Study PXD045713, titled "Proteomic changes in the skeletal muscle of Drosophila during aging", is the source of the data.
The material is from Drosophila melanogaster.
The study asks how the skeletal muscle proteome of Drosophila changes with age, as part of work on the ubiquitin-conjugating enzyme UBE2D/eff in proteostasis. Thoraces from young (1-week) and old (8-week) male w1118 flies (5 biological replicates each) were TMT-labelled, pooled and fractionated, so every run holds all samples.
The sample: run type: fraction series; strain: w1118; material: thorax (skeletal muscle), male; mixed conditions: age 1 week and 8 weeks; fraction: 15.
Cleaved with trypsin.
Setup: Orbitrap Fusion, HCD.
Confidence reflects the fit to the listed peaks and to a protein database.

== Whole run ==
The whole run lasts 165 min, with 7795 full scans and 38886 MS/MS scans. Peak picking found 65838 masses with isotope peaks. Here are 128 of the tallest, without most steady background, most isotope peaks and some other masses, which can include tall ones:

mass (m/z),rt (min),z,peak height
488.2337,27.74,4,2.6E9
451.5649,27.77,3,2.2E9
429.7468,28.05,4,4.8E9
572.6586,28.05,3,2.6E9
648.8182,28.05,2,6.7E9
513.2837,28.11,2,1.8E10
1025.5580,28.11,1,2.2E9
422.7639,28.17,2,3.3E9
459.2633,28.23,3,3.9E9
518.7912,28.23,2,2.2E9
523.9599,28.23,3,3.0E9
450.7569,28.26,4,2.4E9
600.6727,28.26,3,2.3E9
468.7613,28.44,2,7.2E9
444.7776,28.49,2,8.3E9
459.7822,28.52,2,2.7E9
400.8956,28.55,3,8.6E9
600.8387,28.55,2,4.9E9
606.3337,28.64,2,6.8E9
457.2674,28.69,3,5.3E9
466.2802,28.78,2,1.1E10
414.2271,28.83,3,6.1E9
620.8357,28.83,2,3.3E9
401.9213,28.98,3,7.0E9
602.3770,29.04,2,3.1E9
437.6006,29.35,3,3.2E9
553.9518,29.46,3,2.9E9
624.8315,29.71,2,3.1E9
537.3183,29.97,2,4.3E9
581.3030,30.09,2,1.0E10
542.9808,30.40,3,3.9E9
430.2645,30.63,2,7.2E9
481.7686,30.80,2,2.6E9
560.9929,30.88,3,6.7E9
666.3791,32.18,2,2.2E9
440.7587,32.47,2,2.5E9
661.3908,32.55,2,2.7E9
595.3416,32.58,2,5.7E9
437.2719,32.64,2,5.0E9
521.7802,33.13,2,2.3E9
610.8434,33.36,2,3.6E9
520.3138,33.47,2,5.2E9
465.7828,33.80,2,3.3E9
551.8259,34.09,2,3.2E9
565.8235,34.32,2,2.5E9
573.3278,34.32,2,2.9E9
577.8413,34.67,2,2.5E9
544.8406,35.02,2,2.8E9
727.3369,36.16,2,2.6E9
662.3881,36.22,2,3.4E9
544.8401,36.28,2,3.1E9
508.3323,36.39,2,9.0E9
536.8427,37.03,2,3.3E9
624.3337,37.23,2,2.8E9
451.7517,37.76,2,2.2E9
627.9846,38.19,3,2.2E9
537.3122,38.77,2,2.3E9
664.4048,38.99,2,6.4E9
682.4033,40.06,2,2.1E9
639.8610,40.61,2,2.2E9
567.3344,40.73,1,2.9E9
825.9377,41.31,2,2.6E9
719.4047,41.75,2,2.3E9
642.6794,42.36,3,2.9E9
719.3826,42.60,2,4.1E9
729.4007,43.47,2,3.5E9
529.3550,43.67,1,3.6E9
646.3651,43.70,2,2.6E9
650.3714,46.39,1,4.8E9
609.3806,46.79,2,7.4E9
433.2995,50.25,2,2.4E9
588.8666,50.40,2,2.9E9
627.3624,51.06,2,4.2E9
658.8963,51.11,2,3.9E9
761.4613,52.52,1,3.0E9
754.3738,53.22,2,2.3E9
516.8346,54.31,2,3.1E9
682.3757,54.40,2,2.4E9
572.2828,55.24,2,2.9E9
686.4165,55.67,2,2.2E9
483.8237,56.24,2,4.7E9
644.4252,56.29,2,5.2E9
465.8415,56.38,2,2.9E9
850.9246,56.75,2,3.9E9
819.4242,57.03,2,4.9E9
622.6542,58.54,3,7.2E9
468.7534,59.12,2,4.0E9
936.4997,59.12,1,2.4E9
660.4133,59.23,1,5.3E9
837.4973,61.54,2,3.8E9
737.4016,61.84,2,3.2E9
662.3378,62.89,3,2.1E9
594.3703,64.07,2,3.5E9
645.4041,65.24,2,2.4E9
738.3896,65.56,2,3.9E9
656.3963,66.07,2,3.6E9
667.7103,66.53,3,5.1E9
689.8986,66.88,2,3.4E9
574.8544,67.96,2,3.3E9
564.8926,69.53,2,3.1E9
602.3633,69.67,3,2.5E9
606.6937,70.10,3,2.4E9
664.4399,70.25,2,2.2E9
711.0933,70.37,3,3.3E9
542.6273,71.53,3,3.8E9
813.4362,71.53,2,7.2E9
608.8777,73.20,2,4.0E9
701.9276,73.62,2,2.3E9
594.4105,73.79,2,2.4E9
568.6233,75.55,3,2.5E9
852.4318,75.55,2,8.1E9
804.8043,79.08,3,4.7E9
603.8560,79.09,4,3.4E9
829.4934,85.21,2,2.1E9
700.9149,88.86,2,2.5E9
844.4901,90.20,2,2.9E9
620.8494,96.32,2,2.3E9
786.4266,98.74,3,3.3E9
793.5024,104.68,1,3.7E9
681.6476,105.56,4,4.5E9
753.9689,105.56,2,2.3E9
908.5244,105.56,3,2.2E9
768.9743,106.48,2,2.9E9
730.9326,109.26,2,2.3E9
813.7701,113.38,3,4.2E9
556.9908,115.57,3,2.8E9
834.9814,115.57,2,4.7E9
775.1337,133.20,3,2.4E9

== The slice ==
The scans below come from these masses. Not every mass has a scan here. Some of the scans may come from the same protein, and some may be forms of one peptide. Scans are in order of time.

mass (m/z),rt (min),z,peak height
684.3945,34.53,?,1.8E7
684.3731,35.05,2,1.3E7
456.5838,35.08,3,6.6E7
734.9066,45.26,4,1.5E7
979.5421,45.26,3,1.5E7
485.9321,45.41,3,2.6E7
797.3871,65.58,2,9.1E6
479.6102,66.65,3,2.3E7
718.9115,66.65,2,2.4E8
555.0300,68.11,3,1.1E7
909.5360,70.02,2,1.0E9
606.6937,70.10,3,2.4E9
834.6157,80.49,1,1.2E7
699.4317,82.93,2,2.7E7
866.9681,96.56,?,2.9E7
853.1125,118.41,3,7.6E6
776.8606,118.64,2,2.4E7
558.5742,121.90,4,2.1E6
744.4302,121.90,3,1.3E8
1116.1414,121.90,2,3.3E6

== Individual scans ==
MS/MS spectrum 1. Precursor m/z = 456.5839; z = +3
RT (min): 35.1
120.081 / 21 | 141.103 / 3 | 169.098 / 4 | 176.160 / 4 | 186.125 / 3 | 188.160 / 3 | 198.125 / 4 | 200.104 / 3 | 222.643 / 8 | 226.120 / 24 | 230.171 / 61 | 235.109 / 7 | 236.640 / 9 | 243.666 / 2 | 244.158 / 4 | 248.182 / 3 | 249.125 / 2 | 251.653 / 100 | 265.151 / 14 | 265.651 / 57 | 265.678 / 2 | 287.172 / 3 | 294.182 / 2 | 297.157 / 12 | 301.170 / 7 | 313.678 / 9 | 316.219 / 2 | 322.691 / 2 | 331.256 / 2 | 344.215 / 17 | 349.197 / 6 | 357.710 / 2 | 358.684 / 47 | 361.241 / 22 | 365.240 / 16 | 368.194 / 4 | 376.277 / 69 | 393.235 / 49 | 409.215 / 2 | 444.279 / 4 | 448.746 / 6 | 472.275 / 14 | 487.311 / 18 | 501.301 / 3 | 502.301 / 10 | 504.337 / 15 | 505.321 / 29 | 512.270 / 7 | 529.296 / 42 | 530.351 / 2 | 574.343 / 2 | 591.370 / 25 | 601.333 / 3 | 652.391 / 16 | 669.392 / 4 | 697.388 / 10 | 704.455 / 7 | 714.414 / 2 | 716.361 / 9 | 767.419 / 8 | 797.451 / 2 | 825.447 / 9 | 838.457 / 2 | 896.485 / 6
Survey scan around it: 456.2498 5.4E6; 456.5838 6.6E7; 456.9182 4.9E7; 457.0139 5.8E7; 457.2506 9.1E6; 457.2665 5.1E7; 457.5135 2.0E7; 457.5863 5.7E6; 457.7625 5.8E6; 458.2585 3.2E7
Peak identities:
* 376.28 = y1
* 230.17 = cleaved tag
* 265.65 = b2 2+
* 393.24 = b1
* 358.68 = b4 2+
* 505.32 = y2
* 120.08 = imm. F
* 487.31 = y2-H2O
* 365.24 = a1
* 652.39 = y3
* 502.30 = a2
* 716.36 = b4
* 767.42 = y4
* 301.17 = b3 2+
* 244.16 = y2-H2O 2+
* 601.33 = b3
* 838.46 = y5
Peptide call: [+229.1629]-YHADFEK[+229.1629]
Confidence in the match: almost certain, 99%

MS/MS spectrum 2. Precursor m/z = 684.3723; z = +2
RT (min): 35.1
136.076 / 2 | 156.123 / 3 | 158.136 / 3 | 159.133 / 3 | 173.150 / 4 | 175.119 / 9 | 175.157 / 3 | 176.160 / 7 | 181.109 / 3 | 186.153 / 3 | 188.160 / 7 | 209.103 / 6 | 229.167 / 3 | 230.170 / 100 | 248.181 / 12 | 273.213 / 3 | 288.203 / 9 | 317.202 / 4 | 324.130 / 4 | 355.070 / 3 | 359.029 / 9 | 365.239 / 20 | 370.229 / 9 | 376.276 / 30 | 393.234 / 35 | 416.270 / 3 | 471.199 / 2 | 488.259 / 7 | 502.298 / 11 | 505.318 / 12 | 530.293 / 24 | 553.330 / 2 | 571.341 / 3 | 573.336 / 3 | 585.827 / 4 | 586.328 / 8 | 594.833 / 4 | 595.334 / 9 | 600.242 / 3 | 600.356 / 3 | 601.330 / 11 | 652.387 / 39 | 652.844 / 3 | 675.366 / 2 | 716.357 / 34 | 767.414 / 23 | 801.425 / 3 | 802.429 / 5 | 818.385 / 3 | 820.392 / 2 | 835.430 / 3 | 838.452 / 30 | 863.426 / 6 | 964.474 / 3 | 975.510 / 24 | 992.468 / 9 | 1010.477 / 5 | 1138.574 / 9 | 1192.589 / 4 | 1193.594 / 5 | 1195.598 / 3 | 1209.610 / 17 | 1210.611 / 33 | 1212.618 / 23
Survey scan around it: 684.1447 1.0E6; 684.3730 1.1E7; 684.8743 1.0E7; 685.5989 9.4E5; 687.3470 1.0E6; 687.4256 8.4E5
The same neutral mass as scan 1, in a different charge state and at about the same time. Recurring here: that scan's b1, b3, b4, y1, y2, y3, y4 and y5.
Peak identities:
* 230.17 = cleaved tag
* 652.39 = y3
* 393.23 = b1
* 716.36 = b4
* 376.28 = y1
* 838.45 = y5
* 530.29 = b2
* 975.51 = y6
* 767.41 = y4
* 365.24 = a1
* 505.32 = y2
* 502.30 = a2
* 601.33 = b3
* 992.47 = b6
* 488.26 = y6 2+
* 209.10 = int HA
* 863.43 = b5
* 324.13 = int HAD
* 835.43 = a5
* 964.47 = a6
* 573.34 = a3
* 181.11 = int HA-CO
* 136.08 = imm. Y
* 675.37 = prec-H2O 2+
* 471.20 = int HADF
Peptide call: [+229.1629]-YHADFEK[+229.1629]
Confidence in the match: almost certain, 99%

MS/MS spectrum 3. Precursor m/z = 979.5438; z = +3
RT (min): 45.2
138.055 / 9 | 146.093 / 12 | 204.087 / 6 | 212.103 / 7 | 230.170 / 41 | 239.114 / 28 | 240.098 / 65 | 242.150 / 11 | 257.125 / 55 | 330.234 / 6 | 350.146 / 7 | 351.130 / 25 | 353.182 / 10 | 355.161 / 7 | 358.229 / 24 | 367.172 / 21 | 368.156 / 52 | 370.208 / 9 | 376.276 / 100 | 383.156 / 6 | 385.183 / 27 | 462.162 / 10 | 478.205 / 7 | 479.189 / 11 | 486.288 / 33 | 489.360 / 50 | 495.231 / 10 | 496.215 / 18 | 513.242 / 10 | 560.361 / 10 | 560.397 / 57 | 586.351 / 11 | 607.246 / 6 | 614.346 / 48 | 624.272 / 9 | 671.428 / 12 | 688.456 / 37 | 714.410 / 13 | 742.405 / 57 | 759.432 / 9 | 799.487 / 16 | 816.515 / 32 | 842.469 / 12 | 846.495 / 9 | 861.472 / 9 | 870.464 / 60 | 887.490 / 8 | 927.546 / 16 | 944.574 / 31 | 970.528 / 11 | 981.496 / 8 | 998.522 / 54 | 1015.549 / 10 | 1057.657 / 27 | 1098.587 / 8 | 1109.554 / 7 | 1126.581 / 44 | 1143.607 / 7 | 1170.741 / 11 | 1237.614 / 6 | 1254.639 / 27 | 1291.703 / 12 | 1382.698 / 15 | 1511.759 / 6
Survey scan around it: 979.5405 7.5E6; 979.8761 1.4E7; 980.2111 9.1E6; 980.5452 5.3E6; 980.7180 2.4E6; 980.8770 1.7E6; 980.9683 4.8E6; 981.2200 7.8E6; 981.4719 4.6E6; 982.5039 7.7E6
Peak identities:
* 376.28 = y1
* 870.46 = b5
* 560.40 = y3
* 742.41 = b4
* 257.13 = int QQ
* 998.52 = b6
* 489.36 = y2
* 614.35 = b3
* 1126.58 = b7
* 230.17 = cleaved tag
* 688.46 = y4
* 486.29 = b2
* 816.52 = y5
* 944.57 = y6
* 385.18 = int QQQ
* 1254.64 = b8
* 1057.66 = y7
* 358.23 = b1
* 927.55 = y6-NH3
* 799.49 = y5-NH3
* 1382.70 = b9
* 714.41 = a4
* 842.47 = a5
* 671.43 = y4-NH3
* 970.53 = a6
* 1170.74 = y8
* 242.15 = int QL
* 586.35 = a3
* 513.24 = int QQQQ
* 370.21 = int QQL
* 981.50 = b6-NH3
* 1098.59 = a7
* 1109.55 = b7-NH3
* 1237.61 = b8-NH3
* 330.23 = a1
Peptide call: [+229.1629]-QQQQQQQQQQQQLLQQQAIK[+229.1629]
Confidence in the match: almost certain, 99%

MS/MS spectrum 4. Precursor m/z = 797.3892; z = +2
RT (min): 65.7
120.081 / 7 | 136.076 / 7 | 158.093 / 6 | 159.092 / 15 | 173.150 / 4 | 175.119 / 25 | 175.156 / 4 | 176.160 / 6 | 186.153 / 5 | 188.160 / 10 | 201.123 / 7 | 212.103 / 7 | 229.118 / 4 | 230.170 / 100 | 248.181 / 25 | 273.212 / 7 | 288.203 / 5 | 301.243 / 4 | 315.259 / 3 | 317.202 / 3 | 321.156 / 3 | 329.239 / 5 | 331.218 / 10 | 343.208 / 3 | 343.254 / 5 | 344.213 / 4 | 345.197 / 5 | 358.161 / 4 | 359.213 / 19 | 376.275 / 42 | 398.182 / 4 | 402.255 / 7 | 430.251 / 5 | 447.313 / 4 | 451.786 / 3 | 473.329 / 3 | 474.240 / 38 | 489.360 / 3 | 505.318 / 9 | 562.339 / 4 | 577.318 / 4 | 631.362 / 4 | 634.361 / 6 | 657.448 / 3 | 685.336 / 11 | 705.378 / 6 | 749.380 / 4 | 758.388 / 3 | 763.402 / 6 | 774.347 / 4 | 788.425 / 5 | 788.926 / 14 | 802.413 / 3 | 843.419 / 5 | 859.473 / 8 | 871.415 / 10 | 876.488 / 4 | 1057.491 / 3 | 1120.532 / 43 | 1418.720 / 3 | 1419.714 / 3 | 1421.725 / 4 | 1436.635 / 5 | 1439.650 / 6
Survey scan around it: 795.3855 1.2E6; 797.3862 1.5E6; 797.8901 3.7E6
Peak identities:
* 230.17 = cleaved tag
* 1120.53 = y8
* 474.24 = b2
* 175.12 = y1
* 359.21 = b1
* 159.09 = imm. W
* 685.34 = b4
* 871.42 = b5
* 331.22 = a1
* 136.08 = imm. Y
* 158.09 = y1-NH3
* 843.42 = a5
* 398.18 = int PNW
* 321.16 = y2-NH3
* 1057.49 = b6
Peptide call: [+229.1629]-EDPNWWQAYR
Confidence in the match: almost certain, 99%

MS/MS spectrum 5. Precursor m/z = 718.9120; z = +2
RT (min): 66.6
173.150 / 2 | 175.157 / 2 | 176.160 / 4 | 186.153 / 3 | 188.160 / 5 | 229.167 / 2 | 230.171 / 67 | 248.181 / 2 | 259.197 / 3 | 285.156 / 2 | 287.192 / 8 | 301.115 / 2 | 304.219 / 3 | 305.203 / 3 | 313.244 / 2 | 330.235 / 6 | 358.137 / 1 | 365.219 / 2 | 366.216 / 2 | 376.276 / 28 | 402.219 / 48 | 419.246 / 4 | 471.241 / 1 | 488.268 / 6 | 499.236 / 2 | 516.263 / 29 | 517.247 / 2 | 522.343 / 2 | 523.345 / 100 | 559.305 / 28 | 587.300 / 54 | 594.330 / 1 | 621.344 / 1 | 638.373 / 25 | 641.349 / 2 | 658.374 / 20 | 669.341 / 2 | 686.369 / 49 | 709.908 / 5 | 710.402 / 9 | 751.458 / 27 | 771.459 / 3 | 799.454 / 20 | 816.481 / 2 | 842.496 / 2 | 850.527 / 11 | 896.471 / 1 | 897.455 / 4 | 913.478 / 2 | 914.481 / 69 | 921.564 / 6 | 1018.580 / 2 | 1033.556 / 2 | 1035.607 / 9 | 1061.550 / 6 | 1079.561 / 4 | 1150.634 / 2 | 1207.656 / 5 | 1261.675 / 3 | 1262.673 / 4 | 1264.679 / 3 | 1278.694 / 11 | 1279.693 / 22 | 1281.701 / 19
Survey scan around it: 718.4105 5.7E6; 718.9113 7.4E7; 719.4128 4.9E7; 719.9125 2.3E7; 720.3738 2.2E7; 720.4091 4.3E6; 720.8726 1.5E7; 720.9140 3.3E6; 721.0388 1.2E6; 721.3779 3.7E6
Peak identities:
* 523.35 = y2
* 914.48 = b7
* 230.17 = cleaved tag
* 587.30 = b4
* 686.37 = b5
* 402.22 = b2
* 516.26 = b3
* 376.28 = y1
* 559.31 = a4
* 751.46 = y4
* 638.37 = y3
* 658.37 = a5
* 799.45 = b6
* 850.53 = y5
* 1035.61 = y7
* 710.40 = prec-NH3 2+
* 287.19 = b1
* 921.56 = y6
* 1061.55 = b8
* 488.27 = a3
* 709.91 = prec-H2O 2+
* 897.46 = b7-NH3
* 259.20 = a1
* 771.46 = a6
* 1033.56 = a8
* 1150.63 = y8
* 285.16 = int NAV
* 301.12 = int DNA
* 499.24 = b3-NH3
* 669.34 = b5-NH3
* 1018.58 = y7-NH3
* 896.47 = b7-H2O
* 621.34 = y3-NH3
Peptide call: [+229.1629]-GDNAVLDFK[+229.1629]
Confidence in the match: almost certain, 99%

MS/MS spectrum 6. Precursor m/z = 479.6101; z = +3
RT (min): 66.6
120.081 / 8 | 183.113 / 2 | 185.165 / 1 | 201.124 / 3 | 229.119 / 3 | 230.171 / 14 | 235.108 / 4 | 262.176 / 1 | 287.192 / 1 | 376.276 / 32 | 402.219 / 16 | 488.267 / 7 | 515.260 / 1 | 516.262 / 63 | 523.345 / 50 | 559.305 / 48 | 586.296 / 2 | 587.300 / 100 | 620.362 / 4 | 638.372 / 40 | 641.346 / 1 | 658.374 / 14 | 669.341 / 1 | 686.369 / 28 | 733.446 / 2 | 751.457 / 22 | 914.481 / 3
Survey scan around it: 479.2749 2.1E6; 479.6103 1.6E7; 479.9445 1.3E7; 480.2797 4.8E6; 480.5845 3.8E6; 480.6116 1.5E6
Same neutral mass as scan 5, at another charge and at about the same time. Recurring here: scan 5's b3, b4, b5, b7, y1, y2, y3 and y4.
Peak identities:
* 587.30 = b4
* 516.26 = b3
* 523.35 = y2
* 559.31 = a4
* 638.37 = y3
* 376.28 = y1
* 686.37 = b5
* 751.46 = y4
* 402.22 = b2
* 230.17 = cleaved tag
* 658.37 = a5
* 120.08 = imm. F
* 488.27 = a3
* 620.36 = y3-H2O
* 229.12 = int LD
* 914.48 = b7
* 201.12 = int LD-CO
* 733.45 = y4-H2O
* 287.19 = b1
* 669.34 = b5-NH3
* 262.18 = y2 2+
Peptide call: [+229.1629]-GDNAVLDFK[+229.1629]
Confidence in the match: almost certain, 99%

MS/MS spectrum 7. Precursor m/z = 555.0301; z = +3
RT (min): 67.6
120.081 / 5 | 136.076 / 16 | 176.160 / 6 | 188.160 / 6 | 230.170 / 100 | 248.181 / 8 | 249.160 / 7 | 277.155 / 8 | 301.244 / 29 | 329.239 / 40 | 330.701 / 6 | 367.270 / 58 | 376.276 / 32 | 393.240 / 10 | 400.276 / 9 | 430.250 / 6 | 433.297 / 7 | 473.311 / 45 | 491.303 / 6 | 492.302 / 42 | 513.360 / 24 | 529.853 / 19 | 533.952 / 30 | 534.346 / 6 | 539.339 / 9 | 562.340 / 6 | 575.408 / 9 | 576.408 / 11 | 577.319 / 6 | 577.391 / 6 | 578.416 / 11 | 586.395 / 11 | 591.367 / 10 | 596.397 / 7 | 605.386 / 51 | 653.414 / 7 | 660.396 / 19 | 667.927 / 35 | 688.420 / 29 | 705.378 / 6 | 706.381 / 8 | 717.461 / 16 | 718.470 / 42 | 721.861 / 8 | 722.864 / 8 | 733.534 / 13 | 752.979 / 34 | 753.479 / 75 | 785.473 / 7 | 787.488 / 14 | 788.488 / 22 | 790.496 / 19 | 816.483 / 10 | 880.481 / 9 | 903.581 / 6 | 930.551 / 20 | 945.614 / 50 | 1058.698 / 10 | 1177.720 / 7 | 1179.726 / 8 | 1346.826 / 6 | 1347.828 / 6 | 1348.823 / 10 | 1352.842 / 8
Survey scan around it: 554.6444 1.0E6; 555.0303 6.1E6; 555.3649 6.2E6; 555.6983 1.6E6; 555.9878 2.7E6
Peak identities:
* 230.17 = cleaved tag
* 367.27 = y2 2+
* 605.39 = b3
* 945.61 = y4
* 473.31 = y4 2+
* 718.47 = b4
* 492.30 = b2
* 329.24 = b1
* 667.93 = y7 2+
* 376.28 = y1
* 301.24 = a1
* 930.55 = b6
* 529.85 = y5 2+
* 136.08 = imm. Y
* 733.53 = y2
* 586.40 = y6 2+
* 1058.70 = y5
* 277.16 = int YL
* 249.16 = int YL-CO
* 577.39 = a3
Peptide call: [+229.1629]-VYLLPDK[+229.1629]K[+229.1629]
Confidence in the match: almost certain, 99%

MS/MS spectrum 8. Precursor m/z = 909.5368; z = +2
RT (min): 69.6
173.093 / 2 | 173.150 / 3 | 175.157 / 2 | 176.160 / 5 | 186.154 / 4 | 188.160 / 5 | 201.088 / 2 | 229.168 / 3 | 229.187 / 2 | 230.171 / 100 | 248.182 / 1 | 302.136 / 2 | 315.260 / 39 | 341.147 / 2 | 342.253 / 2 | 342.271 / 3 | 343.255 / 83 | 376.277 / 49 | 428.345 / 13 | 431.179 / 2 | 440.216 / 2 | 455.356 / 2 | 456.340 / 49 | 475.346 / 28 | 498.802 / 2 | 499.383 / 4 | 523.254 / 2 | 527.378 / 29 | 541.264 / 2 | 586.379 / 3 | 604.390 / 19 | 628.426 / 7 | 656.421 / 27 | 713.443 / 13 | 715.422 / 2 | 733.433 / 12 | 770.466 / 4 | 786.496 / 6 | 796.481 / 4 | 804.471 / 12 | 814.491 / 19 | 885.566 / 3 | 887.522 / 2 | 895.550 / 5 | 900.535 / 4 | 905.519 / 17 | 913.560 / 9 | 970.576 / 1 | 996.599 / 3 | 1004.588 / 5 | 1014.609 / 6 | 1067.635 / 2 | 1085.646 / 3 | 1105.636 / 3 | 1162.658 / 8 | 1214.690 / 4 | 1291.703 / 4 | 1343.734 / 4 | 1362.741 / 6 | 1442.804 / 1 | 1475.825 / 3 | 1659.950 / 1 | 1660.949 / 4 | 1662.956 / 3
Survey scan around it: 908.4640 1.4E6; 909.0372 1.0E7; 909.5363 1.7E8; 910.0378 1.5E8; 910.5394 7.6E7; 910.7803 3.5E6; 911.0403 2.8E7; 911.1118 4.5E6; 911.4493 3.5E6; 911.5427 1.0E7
Peak identities:
* 230.17 = cleaved tag
* 343.26 = b1
* 456.34 = b2
* 376.28 = y1
* 315.26 = a1
* 527.38 = b3
* 475.35 = y2
* 656.42 = b4
* 814.49 = b6
* 604.39 = y3
* 905.52 = y6
* 428.35 = a2
* 713.44 = b5
* 733.43 = y4
* 804.47 = y5
* 913.56 = b7
* 1162.66 = y9
* 628.43 = a4
* 786.50 = a6
* 1014.61 = b8
* 1362.74 = y11
* 1004.59 = y7
* 895.55 = b7-H2O
* 796.48 = b6-H2O
* 1214.69 = b10
* 900.54 = prec-H2O 2+
* 499.38 = a3
* 1343.73 = b11
* 1291.70 = y10
* 586.38 = y3-H2O
* 1475.83 = y12
* 885.57 = a7
* 1105.64 = y8
* 996.60 = b8-H2O
* 1085.65 = b9
* 1067.64 = b9-H2O
* 431.18 = int TAEE
* 201.09 = int AE
* 715.42 = y4-H2O
* 302.14 = int TAE
* 173.09 = int TA
* 1442.80 = b12
Peptide call: [+229.1629]-LIAEGTVTAEEVK[+229.1629]
Confidence in the match: almost certain, 99%

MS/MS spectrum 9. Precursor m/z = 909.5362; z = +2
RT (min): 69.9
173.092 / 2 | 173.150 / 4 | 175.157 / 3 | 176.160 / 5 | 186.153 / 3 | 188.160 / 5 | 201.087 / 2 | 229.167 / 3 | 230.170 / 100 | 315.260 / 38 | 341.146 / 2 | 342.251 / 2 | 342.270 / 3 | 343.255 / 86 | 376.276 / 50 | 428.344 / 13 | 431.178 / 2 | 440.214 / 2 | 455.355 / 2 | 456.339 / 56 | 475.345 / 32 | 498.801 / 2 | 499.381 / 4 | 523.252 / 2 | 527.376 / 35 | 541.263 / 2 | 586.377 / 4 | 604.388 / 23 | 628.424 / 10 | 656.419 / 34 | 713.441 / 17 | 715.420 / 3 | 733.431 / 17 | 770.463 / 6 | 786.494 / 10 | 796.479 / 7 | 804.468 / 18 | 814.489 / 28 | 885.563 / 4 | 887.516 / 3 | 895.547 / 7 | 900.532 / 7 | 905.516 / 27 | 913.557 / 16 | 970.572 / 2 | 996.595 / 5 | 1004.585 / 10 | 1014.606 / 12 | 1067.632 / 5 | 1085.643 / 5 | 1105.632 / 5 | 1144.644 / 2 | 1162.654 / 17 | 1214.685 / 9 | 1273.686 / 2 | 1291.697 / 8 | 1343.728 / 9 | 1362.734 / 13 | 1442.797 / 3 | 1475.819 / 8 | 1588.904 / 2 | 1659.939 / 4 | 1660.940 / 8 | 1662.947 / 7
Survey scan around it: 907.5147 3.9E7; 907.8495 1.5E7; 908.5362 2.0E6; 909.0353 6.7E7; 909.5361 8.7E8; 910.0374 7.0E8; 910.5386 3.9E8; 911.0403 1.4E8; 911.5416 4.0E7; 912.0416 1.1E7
Same precursor as scan 8 and at about the same time. Shared peaks include that scan's y5, y6, y7, y8, y9, y10, y11 and y12.
Peak identities:
* 230.17 = cleaved tag
* 343.26 = b1
* 456.34 = b2
* 376.28 = y1
* 315.26 = a1
* 527.38 = b3
* 656.42 = b4
* 475.35 = y2
* 814.49 = b6
* 905.52 = y6
* 604.39 = y3
* 804.47 = y5
* 1162.65 = y9
* 733.43 = y4
* 713.44 = b5
* 913.56 = b7
* 1362.73 = y11
* 428.34 = a2
* 1014.61 = b8
* 1004.59 = y7
* 628.42 = a4
* 786.49 = a6
* 1343.73 = b11
* 1214.69 = b10
* 1291.70 = y10
* 1475.82 = y12
* 895.55 = b7-H2O
* 796.48 = b6-H2O
* 900.53 = prec-H2O 2+
* 1085.64 = b9
* 1105.63 = y8
* 996.60 = b8-H2O
* 1067.63 = b9-H2O
* 499.38 = a3
* 885.56 = a7
* 586.38 = y3-H2O
* 1442.80 = b12
* 715.42 = y4-H2O
* 431.18 = int TAEE
* 1273.69 = y10-H2O
* 201.09 = int AE
* 1144.64 = y9-H2O
* 173.09 = int TA
Peptide call: [+229.1629]-LIAEGTVTAEEVK[+229.1629]
Confidence in the match: almost certain, 99%

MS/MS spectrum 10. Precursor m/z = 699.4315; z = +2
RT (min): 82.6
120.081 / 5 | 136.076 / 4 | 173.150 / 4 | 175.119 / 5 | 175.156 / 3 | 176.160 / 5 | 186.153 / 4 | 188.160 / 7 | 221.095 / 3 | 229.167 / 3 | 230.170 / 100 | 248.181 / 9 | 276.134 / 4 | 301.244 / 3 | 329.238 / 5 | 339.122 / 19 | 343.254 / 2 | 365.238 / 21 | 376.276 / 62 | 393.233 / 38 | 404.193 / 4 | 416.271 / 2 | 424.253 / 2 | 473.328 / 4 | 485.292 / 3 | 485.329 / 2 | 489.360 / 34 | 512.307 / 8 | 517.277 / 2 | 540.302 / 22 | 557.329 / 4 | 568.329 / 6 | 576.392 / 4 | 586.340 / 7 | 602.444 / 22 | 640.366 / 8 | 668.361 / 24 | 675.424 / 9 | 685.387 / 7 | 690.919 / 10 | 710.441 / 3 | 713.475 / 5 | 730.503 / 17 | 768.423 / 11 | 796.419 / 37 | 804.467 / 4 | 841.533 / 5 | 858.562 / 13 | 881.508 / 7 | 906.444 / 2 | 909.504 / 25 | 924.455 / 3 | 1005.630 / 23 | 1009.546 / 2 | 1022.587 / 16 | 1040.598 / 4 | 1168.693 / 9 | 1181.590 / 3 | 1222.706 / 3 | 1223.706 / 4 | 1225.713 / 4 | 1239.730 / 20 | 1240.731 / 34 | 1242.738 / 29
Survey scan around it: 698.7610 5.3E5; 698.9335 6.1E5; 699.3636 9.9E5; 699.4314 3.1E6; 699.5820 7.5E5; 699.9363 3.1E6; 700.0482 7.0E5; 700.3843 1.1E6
Peak identities:
* 230.17 = cleaved tag
* 376.28 = y1
* 393.23 = b1
* 796.42 = b4
* 489.36 = y2
* 909.50 = b5
* 668.36 = b3
* 1005.63 = y6
* 540.30 = b2
* 602.44 = y3
* 365.24 = a1
* 730.50 = y4
* 1022.59 = b6
* 858.56 = y5
* 768.42 = a4
* 690.92 = prec-NH3 2+
* 512.31 = a2
* 640.37 = a3
* 881.51 = a5
* 713.48 = y4-NH3
* 120.08 = imm. F
* 841.53 = y5-NH3
* 404.19 = int FQQ
* 136.08 = imm. Y
* 276.13 = int FQ
* 517.28 = int FQQL
Peptide call: [+229.1629]-YFQQLLK[+229.1629]
Confidence in the match: almost certain, 99%

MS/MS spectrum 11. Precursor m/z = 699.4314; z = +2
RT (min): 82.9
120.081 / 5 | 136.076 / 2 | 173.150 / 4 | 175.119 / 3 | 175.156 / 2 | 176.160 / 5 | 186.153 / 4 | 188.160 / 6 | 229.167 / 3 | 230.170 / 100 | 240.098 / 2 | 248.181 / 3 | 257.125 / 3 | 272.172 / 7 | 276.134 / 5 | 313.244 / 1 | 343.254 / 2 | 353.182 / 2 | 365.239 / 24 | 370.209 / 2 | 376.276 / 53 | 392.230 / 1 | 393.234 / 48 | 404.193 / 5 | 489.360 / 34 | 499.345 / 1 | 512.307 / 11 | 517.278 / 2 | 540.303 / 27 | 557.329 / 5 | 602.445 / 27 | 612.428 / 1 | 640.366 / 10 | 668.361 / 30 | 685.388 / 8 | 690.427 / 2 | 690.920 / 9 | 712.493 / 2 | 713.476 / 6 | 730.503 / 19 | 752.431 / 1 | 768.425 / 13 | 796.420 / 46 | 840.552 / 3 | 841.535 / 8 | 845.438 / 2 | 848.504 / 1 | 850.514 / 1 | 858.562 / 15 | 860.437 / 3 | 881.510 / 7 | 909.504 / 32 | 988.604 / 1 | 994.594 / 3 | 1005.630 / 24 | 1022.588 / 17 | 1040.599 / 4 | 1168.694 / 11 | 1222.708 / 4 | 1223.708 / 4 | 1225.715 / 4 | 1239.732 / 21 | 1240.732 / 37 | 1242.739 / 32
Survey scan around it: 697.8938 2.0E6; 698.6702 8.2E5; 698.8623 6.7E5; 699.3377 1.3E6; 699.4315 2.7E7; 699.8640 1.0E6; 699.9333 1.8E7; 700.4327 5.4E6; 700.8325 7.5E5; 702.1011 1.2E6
The same precursor as scan 10 and at about the same time. Recurring here: scan 10's b5, b6, y1, y2, y3, y4, y5 and y6.
Peak identities:
* 230.17 = cleaved tag
* 376.28 = y1
* 393.23 = b1
* 796.42 = b4
* 489.36 = y2
* 909.50 = b5
* 668.36 = b3
* 602.45 = y3
* 540.30 = b2
* 365.24 = a1
* 1005.63 = y6
* 730.50 = y4
* 1022.59 = b6
* 858.56 = y5
* 768.43 = a4
* 512.31 = a2
* 640.37 = a3
* 690.92 = prec-NH3 2+
* 841.54 = y5-NH3
* 881.51 = a5
* 713.48 = y4-NH3
* 276.13 = int FQ
* 404.19 = int FQQ
* 120.08 = imm. F
* 257.13 = int QQ
* 994.59 = a6
* 712.49 = y4-H2O
* 517.28 = int FQQL
* 136.08 = imm. Y
* 690.43 = prec-H2O 2+
* 370.21 = int QQL
* 988.60 = y6-NH3
Peptide call: [+229.1629]-YFQQLLK[+229.1629]
Confidence in the match: almost certain, 99%

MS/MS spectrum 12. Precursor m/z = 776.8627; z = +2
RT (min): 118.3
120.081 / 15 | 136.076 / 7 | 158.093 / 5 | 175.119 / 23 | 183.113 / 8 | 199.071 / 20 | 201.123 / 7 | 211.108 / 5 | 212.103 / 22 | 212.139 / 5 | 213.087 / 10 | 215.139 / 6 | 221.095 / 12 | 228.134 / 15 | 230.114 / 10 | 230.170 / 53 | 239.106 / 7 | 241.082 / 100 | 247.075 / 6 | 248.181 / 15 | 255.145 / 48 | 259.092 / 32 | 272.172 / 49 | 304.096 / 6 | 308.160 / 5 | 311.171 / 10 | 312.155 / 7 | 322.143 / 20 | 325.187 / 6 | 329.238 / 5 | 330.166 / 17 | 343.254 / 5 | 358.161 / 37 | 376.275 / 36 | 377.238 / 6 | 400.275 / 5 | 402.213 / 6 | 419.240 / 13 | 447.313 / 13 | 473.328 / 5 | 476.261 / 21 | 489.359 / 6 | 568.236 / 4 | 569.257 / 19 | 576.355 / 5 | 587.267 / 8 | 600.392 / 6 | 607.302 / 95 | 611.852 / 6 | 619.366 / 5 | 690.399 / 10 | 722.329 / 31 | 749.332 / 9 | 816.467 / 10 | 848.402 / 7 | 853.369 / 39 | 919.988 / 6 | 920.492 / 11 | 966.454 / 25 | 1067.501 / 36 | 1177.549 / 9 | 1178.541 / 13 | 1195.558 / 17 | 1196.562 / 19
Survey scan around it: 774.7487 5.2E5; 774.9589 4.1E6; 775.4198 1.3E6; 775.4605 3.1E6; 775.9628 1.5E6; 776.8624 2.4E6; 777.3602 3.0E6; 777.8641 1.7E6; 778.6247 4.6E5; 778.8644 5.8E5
Peak identities:
* 241.08 = b2-H2O
* 607.30 = y5
* 272.17 = y2
* 255.15 = y2-NH3
* 853.37 = y7
* 358.16 = b3
* 1067.50 = y9
* 259.09 = b2
* 722.33 = y6
* 966.45 = y8
* 175.12 = y1
* 212.10 = int QT-H2O
* 476.26 = y4
* 569.26 = b5-H2O
* 1196.56 = y10 iso1
* 1195.56 = y10
* 330.17 = a3
* 120.08 = imm. F
* 228.13 = int VQ
* 419.24 = y3
* 1178.54 = y10-NH3
* 230.11 = int QT
* 1177.55 = y10-H2O
* 587.27 = b5
* 247.08 = int MD
* 304.10 = int DMG
* 402.21 = y3-NH3
* 215.14 = int TL
* 158.09 = y1-NH3
Peptide call: [+42.0106]-SEVQTLMDMGFPR
Confidence in the match: almost certain, 99%

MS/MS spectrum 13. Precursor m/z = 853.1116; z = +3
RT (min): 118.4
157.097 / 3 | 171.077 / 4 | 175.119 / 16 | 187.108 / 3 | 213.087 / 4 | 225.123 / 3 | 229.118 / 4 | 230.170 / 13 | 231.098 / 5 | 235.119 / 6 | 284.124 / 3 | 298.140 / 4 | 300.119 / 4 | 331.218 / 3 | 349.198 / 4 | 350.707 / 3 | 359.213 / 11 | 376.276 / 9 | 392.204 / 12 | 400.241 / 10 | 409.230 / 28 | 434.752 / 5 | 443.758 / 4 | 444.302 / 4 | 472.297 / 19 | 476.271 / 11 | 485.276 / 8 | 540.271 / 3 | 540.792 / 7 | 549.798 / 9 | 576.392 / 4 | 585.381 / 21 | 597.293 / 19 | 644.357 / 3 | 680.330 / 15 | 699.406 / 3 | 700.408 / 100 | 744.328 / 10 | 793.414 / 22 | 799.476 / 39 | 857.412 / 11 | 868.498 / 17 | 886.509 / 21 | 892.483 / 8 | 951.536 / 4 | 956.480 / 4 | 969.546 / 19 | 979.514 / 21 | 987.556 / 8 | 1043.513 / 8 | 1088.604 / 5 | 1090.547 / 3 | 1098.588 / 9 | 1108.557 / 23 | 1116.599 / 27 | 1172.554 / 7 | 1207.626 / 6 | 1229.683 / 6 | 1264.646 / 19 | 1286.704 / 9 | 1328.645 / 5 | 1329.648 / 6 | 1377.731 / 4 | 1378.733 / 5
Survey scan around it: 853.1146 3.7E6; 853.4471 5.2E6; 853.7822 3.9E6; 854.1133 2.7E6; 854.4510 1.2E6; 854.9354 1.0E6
Peak identities:
* 700.41 = b4
* 799.48 = b5
* 409.23 = y3
* 1116.60 = b8
* 1108.56 = y10-CH4SO
* 793.41 = y7-CH4SO
* 886.51 = b6
* 979.51 = y9-CH4SO
* 585.38 = b3
* 1264.65 = y12-CH4SO
* 597.29 = y5
* 472.30 = b2
* 969.55 = b7-H2O
* 868.50 = b6-H2O
* 175.12 = y1
* 680.33 = y6-CH4SO
* 230.17 = cleaved tag
* 392.20 = y3-NH3
* 359.21 = b1
* 857.41 = y7
* 744.33 = y6
* 1286.70 = b10
* 1098.59 = b8-H2O
* 892.48 = y8-CH4SO
* 987.56 = b7
* 1043.51 = y9
* 1172.55 = y10
* 1207.63 = y11-CH4SO
* 235.12 = int PH
* 1329.65 = y12 iso1
* 1229.68 = b9
* 231.10 = int TE
* 1378.73 = y13-CH4SO iso1
* 1328.65 = y12
* 1088.60 = a8
* 1377.73 = y13-CH4SO
* 229.12 = int ID
* 213.09 = int TE-H2O
* 956.48 = y8
* 444.30 = a2
* 187.11 = int VS
* 540.27 = y4
* 331.22 = a1
* 157.10 = int GV
Peptide call: [+229.1629]-EIIDVSTELGVESVIM[+15.9949]GMPHR
Confidence in the match: almost certain, 99%

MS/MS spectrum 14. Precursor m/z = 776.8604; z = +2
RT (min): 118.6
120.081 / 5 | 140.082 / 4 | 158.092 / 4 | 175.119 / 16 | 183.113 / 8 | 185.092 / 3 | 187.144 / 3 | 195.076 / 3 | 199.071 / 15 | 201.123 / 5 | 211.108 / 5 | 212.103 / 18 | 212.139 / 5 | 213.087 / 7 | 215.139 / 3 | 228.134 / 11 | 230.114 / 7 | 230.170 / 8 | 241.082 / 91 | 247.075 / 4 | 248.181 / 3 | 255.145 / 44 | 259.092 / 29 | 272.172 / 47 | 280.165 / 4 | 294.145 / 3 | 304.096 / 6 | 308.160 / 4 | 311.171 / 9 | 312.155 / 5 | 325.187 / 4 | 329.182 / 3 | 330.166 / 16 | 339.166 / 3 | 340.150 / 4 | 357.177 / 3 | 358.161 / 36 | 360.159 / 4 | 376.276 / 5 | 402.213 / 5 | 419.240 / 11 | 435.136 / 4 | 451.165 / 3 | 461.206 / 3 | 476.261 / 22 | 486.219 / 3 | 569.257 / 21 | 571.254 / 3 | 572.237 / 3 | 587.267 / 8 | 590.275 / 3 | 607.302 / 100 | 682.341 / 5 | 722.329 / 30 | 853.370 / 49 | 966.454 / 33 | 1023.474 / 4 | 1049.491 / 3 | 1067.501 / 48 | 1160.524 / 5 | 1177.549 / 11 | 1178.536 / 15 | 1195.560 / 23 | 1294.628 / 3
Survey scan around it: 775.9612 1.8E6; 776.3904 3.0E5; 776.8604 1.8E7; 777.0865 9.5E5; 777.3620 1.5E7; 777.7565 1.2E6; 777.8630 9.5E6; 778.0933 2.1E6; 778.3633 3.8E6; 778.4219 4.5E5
The same precursor as scan 12 and at about the same time. Shared peaks include scan 12's y3, y4, y5, y6, y7, y8, y9 and y10.
Peak identities:
* 607.30 = y5
* 241.08 = b2-H2O
* 853.37 = y7
* 1067.50 = y9
* 272.17 = y2
* 255.15 = y2-NH3
* 358.16 = b3
* 966.45 = y8
* 722.33 = y6
* 259.09 = b2
* 1195.56 = y10
* 476.26 = y4
* 569.26 = b5-H2O
* 212.10 = int QT-H2O
* 330.17 = a3
* 175.12 = y1
* 1178.54 = y10-NH3
* 419.24 = y3
* 228.13 = int VQ
* 1177.55 = y10-H2O
* 311.17 = int VQT-H2O
* 587.27 = b5
* 230.11 = int QT
* 304.10 = int DMG
* 402.21 = y3-NH3
* 682.34 = b6-H2O
* 120.08 = imm. F
* 247.08 = int MD
* 360.16 = int LMD
* 435.14 = int MDMG
* 158.09 = y1-NH3
* 340.15 = b3-H2O
* 215.14 = int TL
* 329.18 = int VQT
* 486.22 = b4
* 339.17 = int EVQ-H2O
* 1049.49 = y9-H2O
* 187.14 = int TL-CO
* 357.18 = int EVQ
* 590.28 = y5-NH3
* 1294.63 = y11
* 461.21 = int TLMD
* 451.17 = int DMGF
Peptide call: [+42.0106]-SEVQTLMDMGFPR
Confidence in the match: almost certain, 99%

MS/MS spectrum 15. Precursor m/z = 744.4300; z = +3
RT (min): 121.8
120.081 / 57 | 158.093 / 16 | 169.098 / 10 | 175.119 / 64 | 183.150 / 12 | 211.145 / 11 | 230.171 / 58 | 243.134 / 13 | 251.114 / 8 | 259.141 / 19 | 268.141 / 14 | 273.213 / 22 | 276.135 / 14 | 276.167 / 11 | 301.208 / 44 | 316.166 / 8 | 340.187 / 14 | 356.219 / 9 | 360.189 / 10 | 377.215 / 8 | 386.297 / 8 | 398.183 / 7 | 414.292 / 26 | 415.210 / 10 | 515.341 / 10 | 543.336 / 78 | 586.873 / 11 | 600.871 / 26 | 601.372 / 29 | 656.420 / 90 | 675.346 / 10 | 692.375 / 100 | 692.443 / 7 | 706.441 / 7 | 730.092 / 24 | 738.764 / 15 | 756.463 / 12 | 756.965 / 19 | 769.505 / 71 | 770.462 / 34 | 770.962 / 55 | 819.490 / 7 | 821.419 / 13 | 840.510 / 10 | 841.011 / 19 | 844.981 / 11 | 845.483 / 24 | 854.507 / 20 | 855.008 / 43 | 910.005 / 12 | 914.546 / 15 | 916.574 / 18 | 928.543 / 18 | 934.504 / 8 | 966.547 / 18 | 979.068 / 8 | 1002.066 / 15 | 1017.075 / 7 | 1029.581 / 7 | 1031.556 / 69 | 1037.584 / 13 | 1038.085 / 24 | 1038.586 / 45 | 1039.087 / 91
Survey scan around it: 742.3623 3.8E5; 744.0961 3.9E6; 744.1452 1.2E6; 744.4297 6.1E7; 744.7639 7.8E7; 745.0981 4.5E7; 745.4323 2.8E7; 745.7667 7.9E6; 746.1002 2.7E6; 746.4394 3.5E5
Peak identities:
* 692.38 = y6
* 656.42 = b4
* 543.34 = b3
* 769.51 = b5
* 1031.56 = y9
* 175.12 = y1
* 230.17 = cleaved tag
* 120.08 = imm. F
* 770.96 = b11 2+ iso1
* 301.21 = b1
* 770.46 = b11 2+
* 601.37 = b8 2+ iso1
* 414.29 = b2
* 600.87 = b8 2+
* 273.21 = a1
* 854.51 = b13 2+
* 259.14 = y2-NH3
* 916.57 = b6
* 158.09 = y1-NH3
* 738.76 = prec-NH3 3+
* 340.19 = int PLE
* 276.14 = int FQ
* 243.13 = int LE
* 821.42 = y7
* 183.15 = int PL-CO
* 276.17 = y2
* 211.15 = int PL
* 844.98 = y14 2+
* 169.10 = int PA
* 360.19 = y3-NH3
* 515.34 = a3
* 675.35 = y6-NH3
* 356.22 = int LEL
* 316.17 = int PAF
* 377.22 = y3
* 386.30 = a2
* 934.50 = y8
Peptide call: [+229.1629]-ALELLFQRPLEPAFTTR
Confidence in the match: almost certain, 99%

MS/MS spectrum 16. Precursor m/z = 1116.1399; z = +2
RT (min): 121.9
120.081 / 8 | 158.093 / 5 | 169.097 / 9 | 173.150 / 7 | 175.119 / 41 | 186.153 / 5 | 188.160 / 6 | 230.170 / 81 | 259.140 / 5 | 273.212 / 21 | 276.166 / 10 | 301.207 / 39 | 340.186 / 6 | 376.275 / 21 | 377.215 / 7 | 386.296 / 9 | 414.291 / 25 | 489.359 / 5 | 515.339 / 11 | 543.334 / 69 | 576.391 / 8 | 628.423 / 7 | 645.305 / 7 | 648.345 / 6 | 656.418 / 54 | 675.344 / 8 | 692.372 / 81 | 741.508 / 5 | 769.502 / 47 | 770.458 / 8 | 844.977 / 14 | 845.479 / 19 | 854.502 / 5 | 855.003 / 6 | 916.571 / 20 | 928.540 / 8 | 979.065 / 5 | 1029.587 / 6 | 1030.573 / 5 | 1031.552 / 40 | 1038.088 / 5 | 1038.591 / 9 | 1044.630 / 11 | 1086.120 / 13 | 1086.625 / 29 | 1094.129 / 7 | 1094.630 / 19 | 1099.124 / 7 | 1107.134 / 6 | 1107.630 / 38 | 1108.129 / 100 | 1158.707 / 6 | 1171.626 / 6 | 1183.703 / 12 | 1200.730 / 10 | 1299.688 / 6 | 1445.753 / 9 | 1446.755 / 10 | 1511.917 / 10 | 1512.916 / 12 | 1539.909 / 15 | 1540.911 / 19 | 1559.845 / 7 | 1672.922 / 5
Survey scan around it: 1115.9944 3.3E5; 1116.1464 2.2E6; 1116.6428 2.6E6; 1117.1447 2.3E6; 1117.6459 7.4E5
Same neutral mass as scan 15, in a different charge state and at about the same time. The peaks in common include scan 15's b11 2+, b13 2+, y1, y2, y3, y6, y9 and y14 2+.
Peak identities:
* 692.37 = y6
* 230.17 = cleaved tag
* 543.33 = b3
* 656.42 = b4
* 769.50 = b5
* 175.12 = y1
* 1031.55 = y9
* 301.21 = b1
* 1107.63 = prec-NH3 2+
* 414.29 = b2
* 273.21 = a1
* 916.57 = b6
* 845.48 = y14 2+ iso1
* 1540.91 = b11 iso1
* 1539.91 = b11
* 844.98 = y14 2+
* 1183.70 = b8-NH3
* 1512.92 = a11 iso1
* 515.34 = a3
* 1044.63 = b7
* 1446.76 = y12-NH3 iso1
* 1200.73 = b8
* 1511.92 = a11
* 276.17 = y2
* 386.30 = a2
* 1445.75 = y12-NH3
* 169.10 = int PA
* 120.08 = imm. F
* 675.34 = y6-NH3
* 770.46 = b11 2+
* 377.22 = y3
* 628.42 = a4
* 340.19 = int PLE
* 855.00 = b13 2+ iso1
* 1107.13 = prec-H2O 2+
* 741.51 = a5
* 158.09 = y1-NH3
* 854.50 = b13 2+
* 259.14 = y2-NH3
Peptide call: [+229.1629]-ALELLFQRPLEPAFTTR
Confidence in the match: almost certain, 99%

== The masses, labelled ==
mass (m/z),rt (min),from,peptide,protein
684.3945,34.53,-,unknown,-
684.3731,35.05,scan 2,[+229.1629]-YHADFEK[+229.1629],Lasp
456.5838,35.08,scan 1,[+229.1629]-YHADFEK[+229.1629],Lasp
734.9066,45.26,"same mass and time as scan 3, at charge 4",[+229.1629]-QQQQQQQQQQQQLLQQQAIK[+229.1629],Lasp
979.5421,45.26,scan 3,[+229.1629]-QQQQQQQQQQQQLLQQQAIK[+229.1629],Lasp
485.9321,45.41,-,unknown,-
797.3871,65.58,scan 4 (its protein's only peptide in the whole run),[+229.1629]-EDPNWWQAYR,sdt (rests on one peptide)
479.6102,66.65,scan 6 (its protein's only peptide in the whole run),[+229.1629]-GDNAVLDFK[+229.1629],Spase22-23 (rests on one peptide)
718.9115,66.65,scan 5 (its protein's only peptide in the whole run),[+229.1629]-GDNAVLDFK[+229.1629],Spase22-23 (rests on one peptide)
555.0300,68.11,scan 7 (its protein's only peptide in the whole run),[+229.1629]-VYLLPDK[+229.1629]K[+229.1629],Syt1 (rests on one peptide)
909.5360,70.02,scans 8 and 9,[+229.1629]-LIAEGTVTAEEVK[+229.1629],Ogdh1
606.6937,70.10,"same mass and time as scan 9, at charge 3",[+229.1629]-LIAEGTVTAEEVK[+229.1629],Ogdh1
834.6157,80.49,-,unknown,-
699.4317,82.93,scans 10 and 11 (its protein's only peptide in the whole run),[+229.1629]-YFQQLLK[+229.1629],anon-EST:Posey113 (rests on one peptide)
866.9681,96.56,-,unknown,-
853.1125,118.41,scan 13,[+229.1629]-EIIDVSTELGVESVIM[+15.9949]GMPHR,Ogdh1
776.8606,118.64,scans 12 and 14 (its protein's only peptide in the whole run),[+42.0106]-SEVQTLMDMGFPR,GM09977p (Q9VSC5) (rests on one peptide)
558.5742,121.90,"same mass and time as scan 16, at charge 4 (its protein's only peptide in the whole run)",[+229.1629]-ALELLFQRPLEPAFTTR,MoxGM95 (rests on one peptide)
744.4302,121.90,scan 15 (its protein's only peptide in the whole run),[+229.1629]-ALELLFQRPLEPAFTTR,MoxGM95 (rests on one peptide)
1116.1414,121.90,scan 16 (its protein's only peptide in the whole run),[+229.1629]-ALELLFQRPLEPAFTTR,MoxGM95 (rests on one peptide)

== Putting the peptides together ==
- Scans 1, 2 and 3: 2 peptides of LIM and SH3 domain protein Lasp (Lasp, Q8I7C3). These scans cover residues 86-92 and 270-289 of its 657 residues.
- Scans 8, 9 and 13: 2 peptides of 2-oxoglutarate dehydrogenase, mitochondrial (Ogdh1, A8JNU6). These scans cover residues 287-307 and 538-550 of its 1105 residues.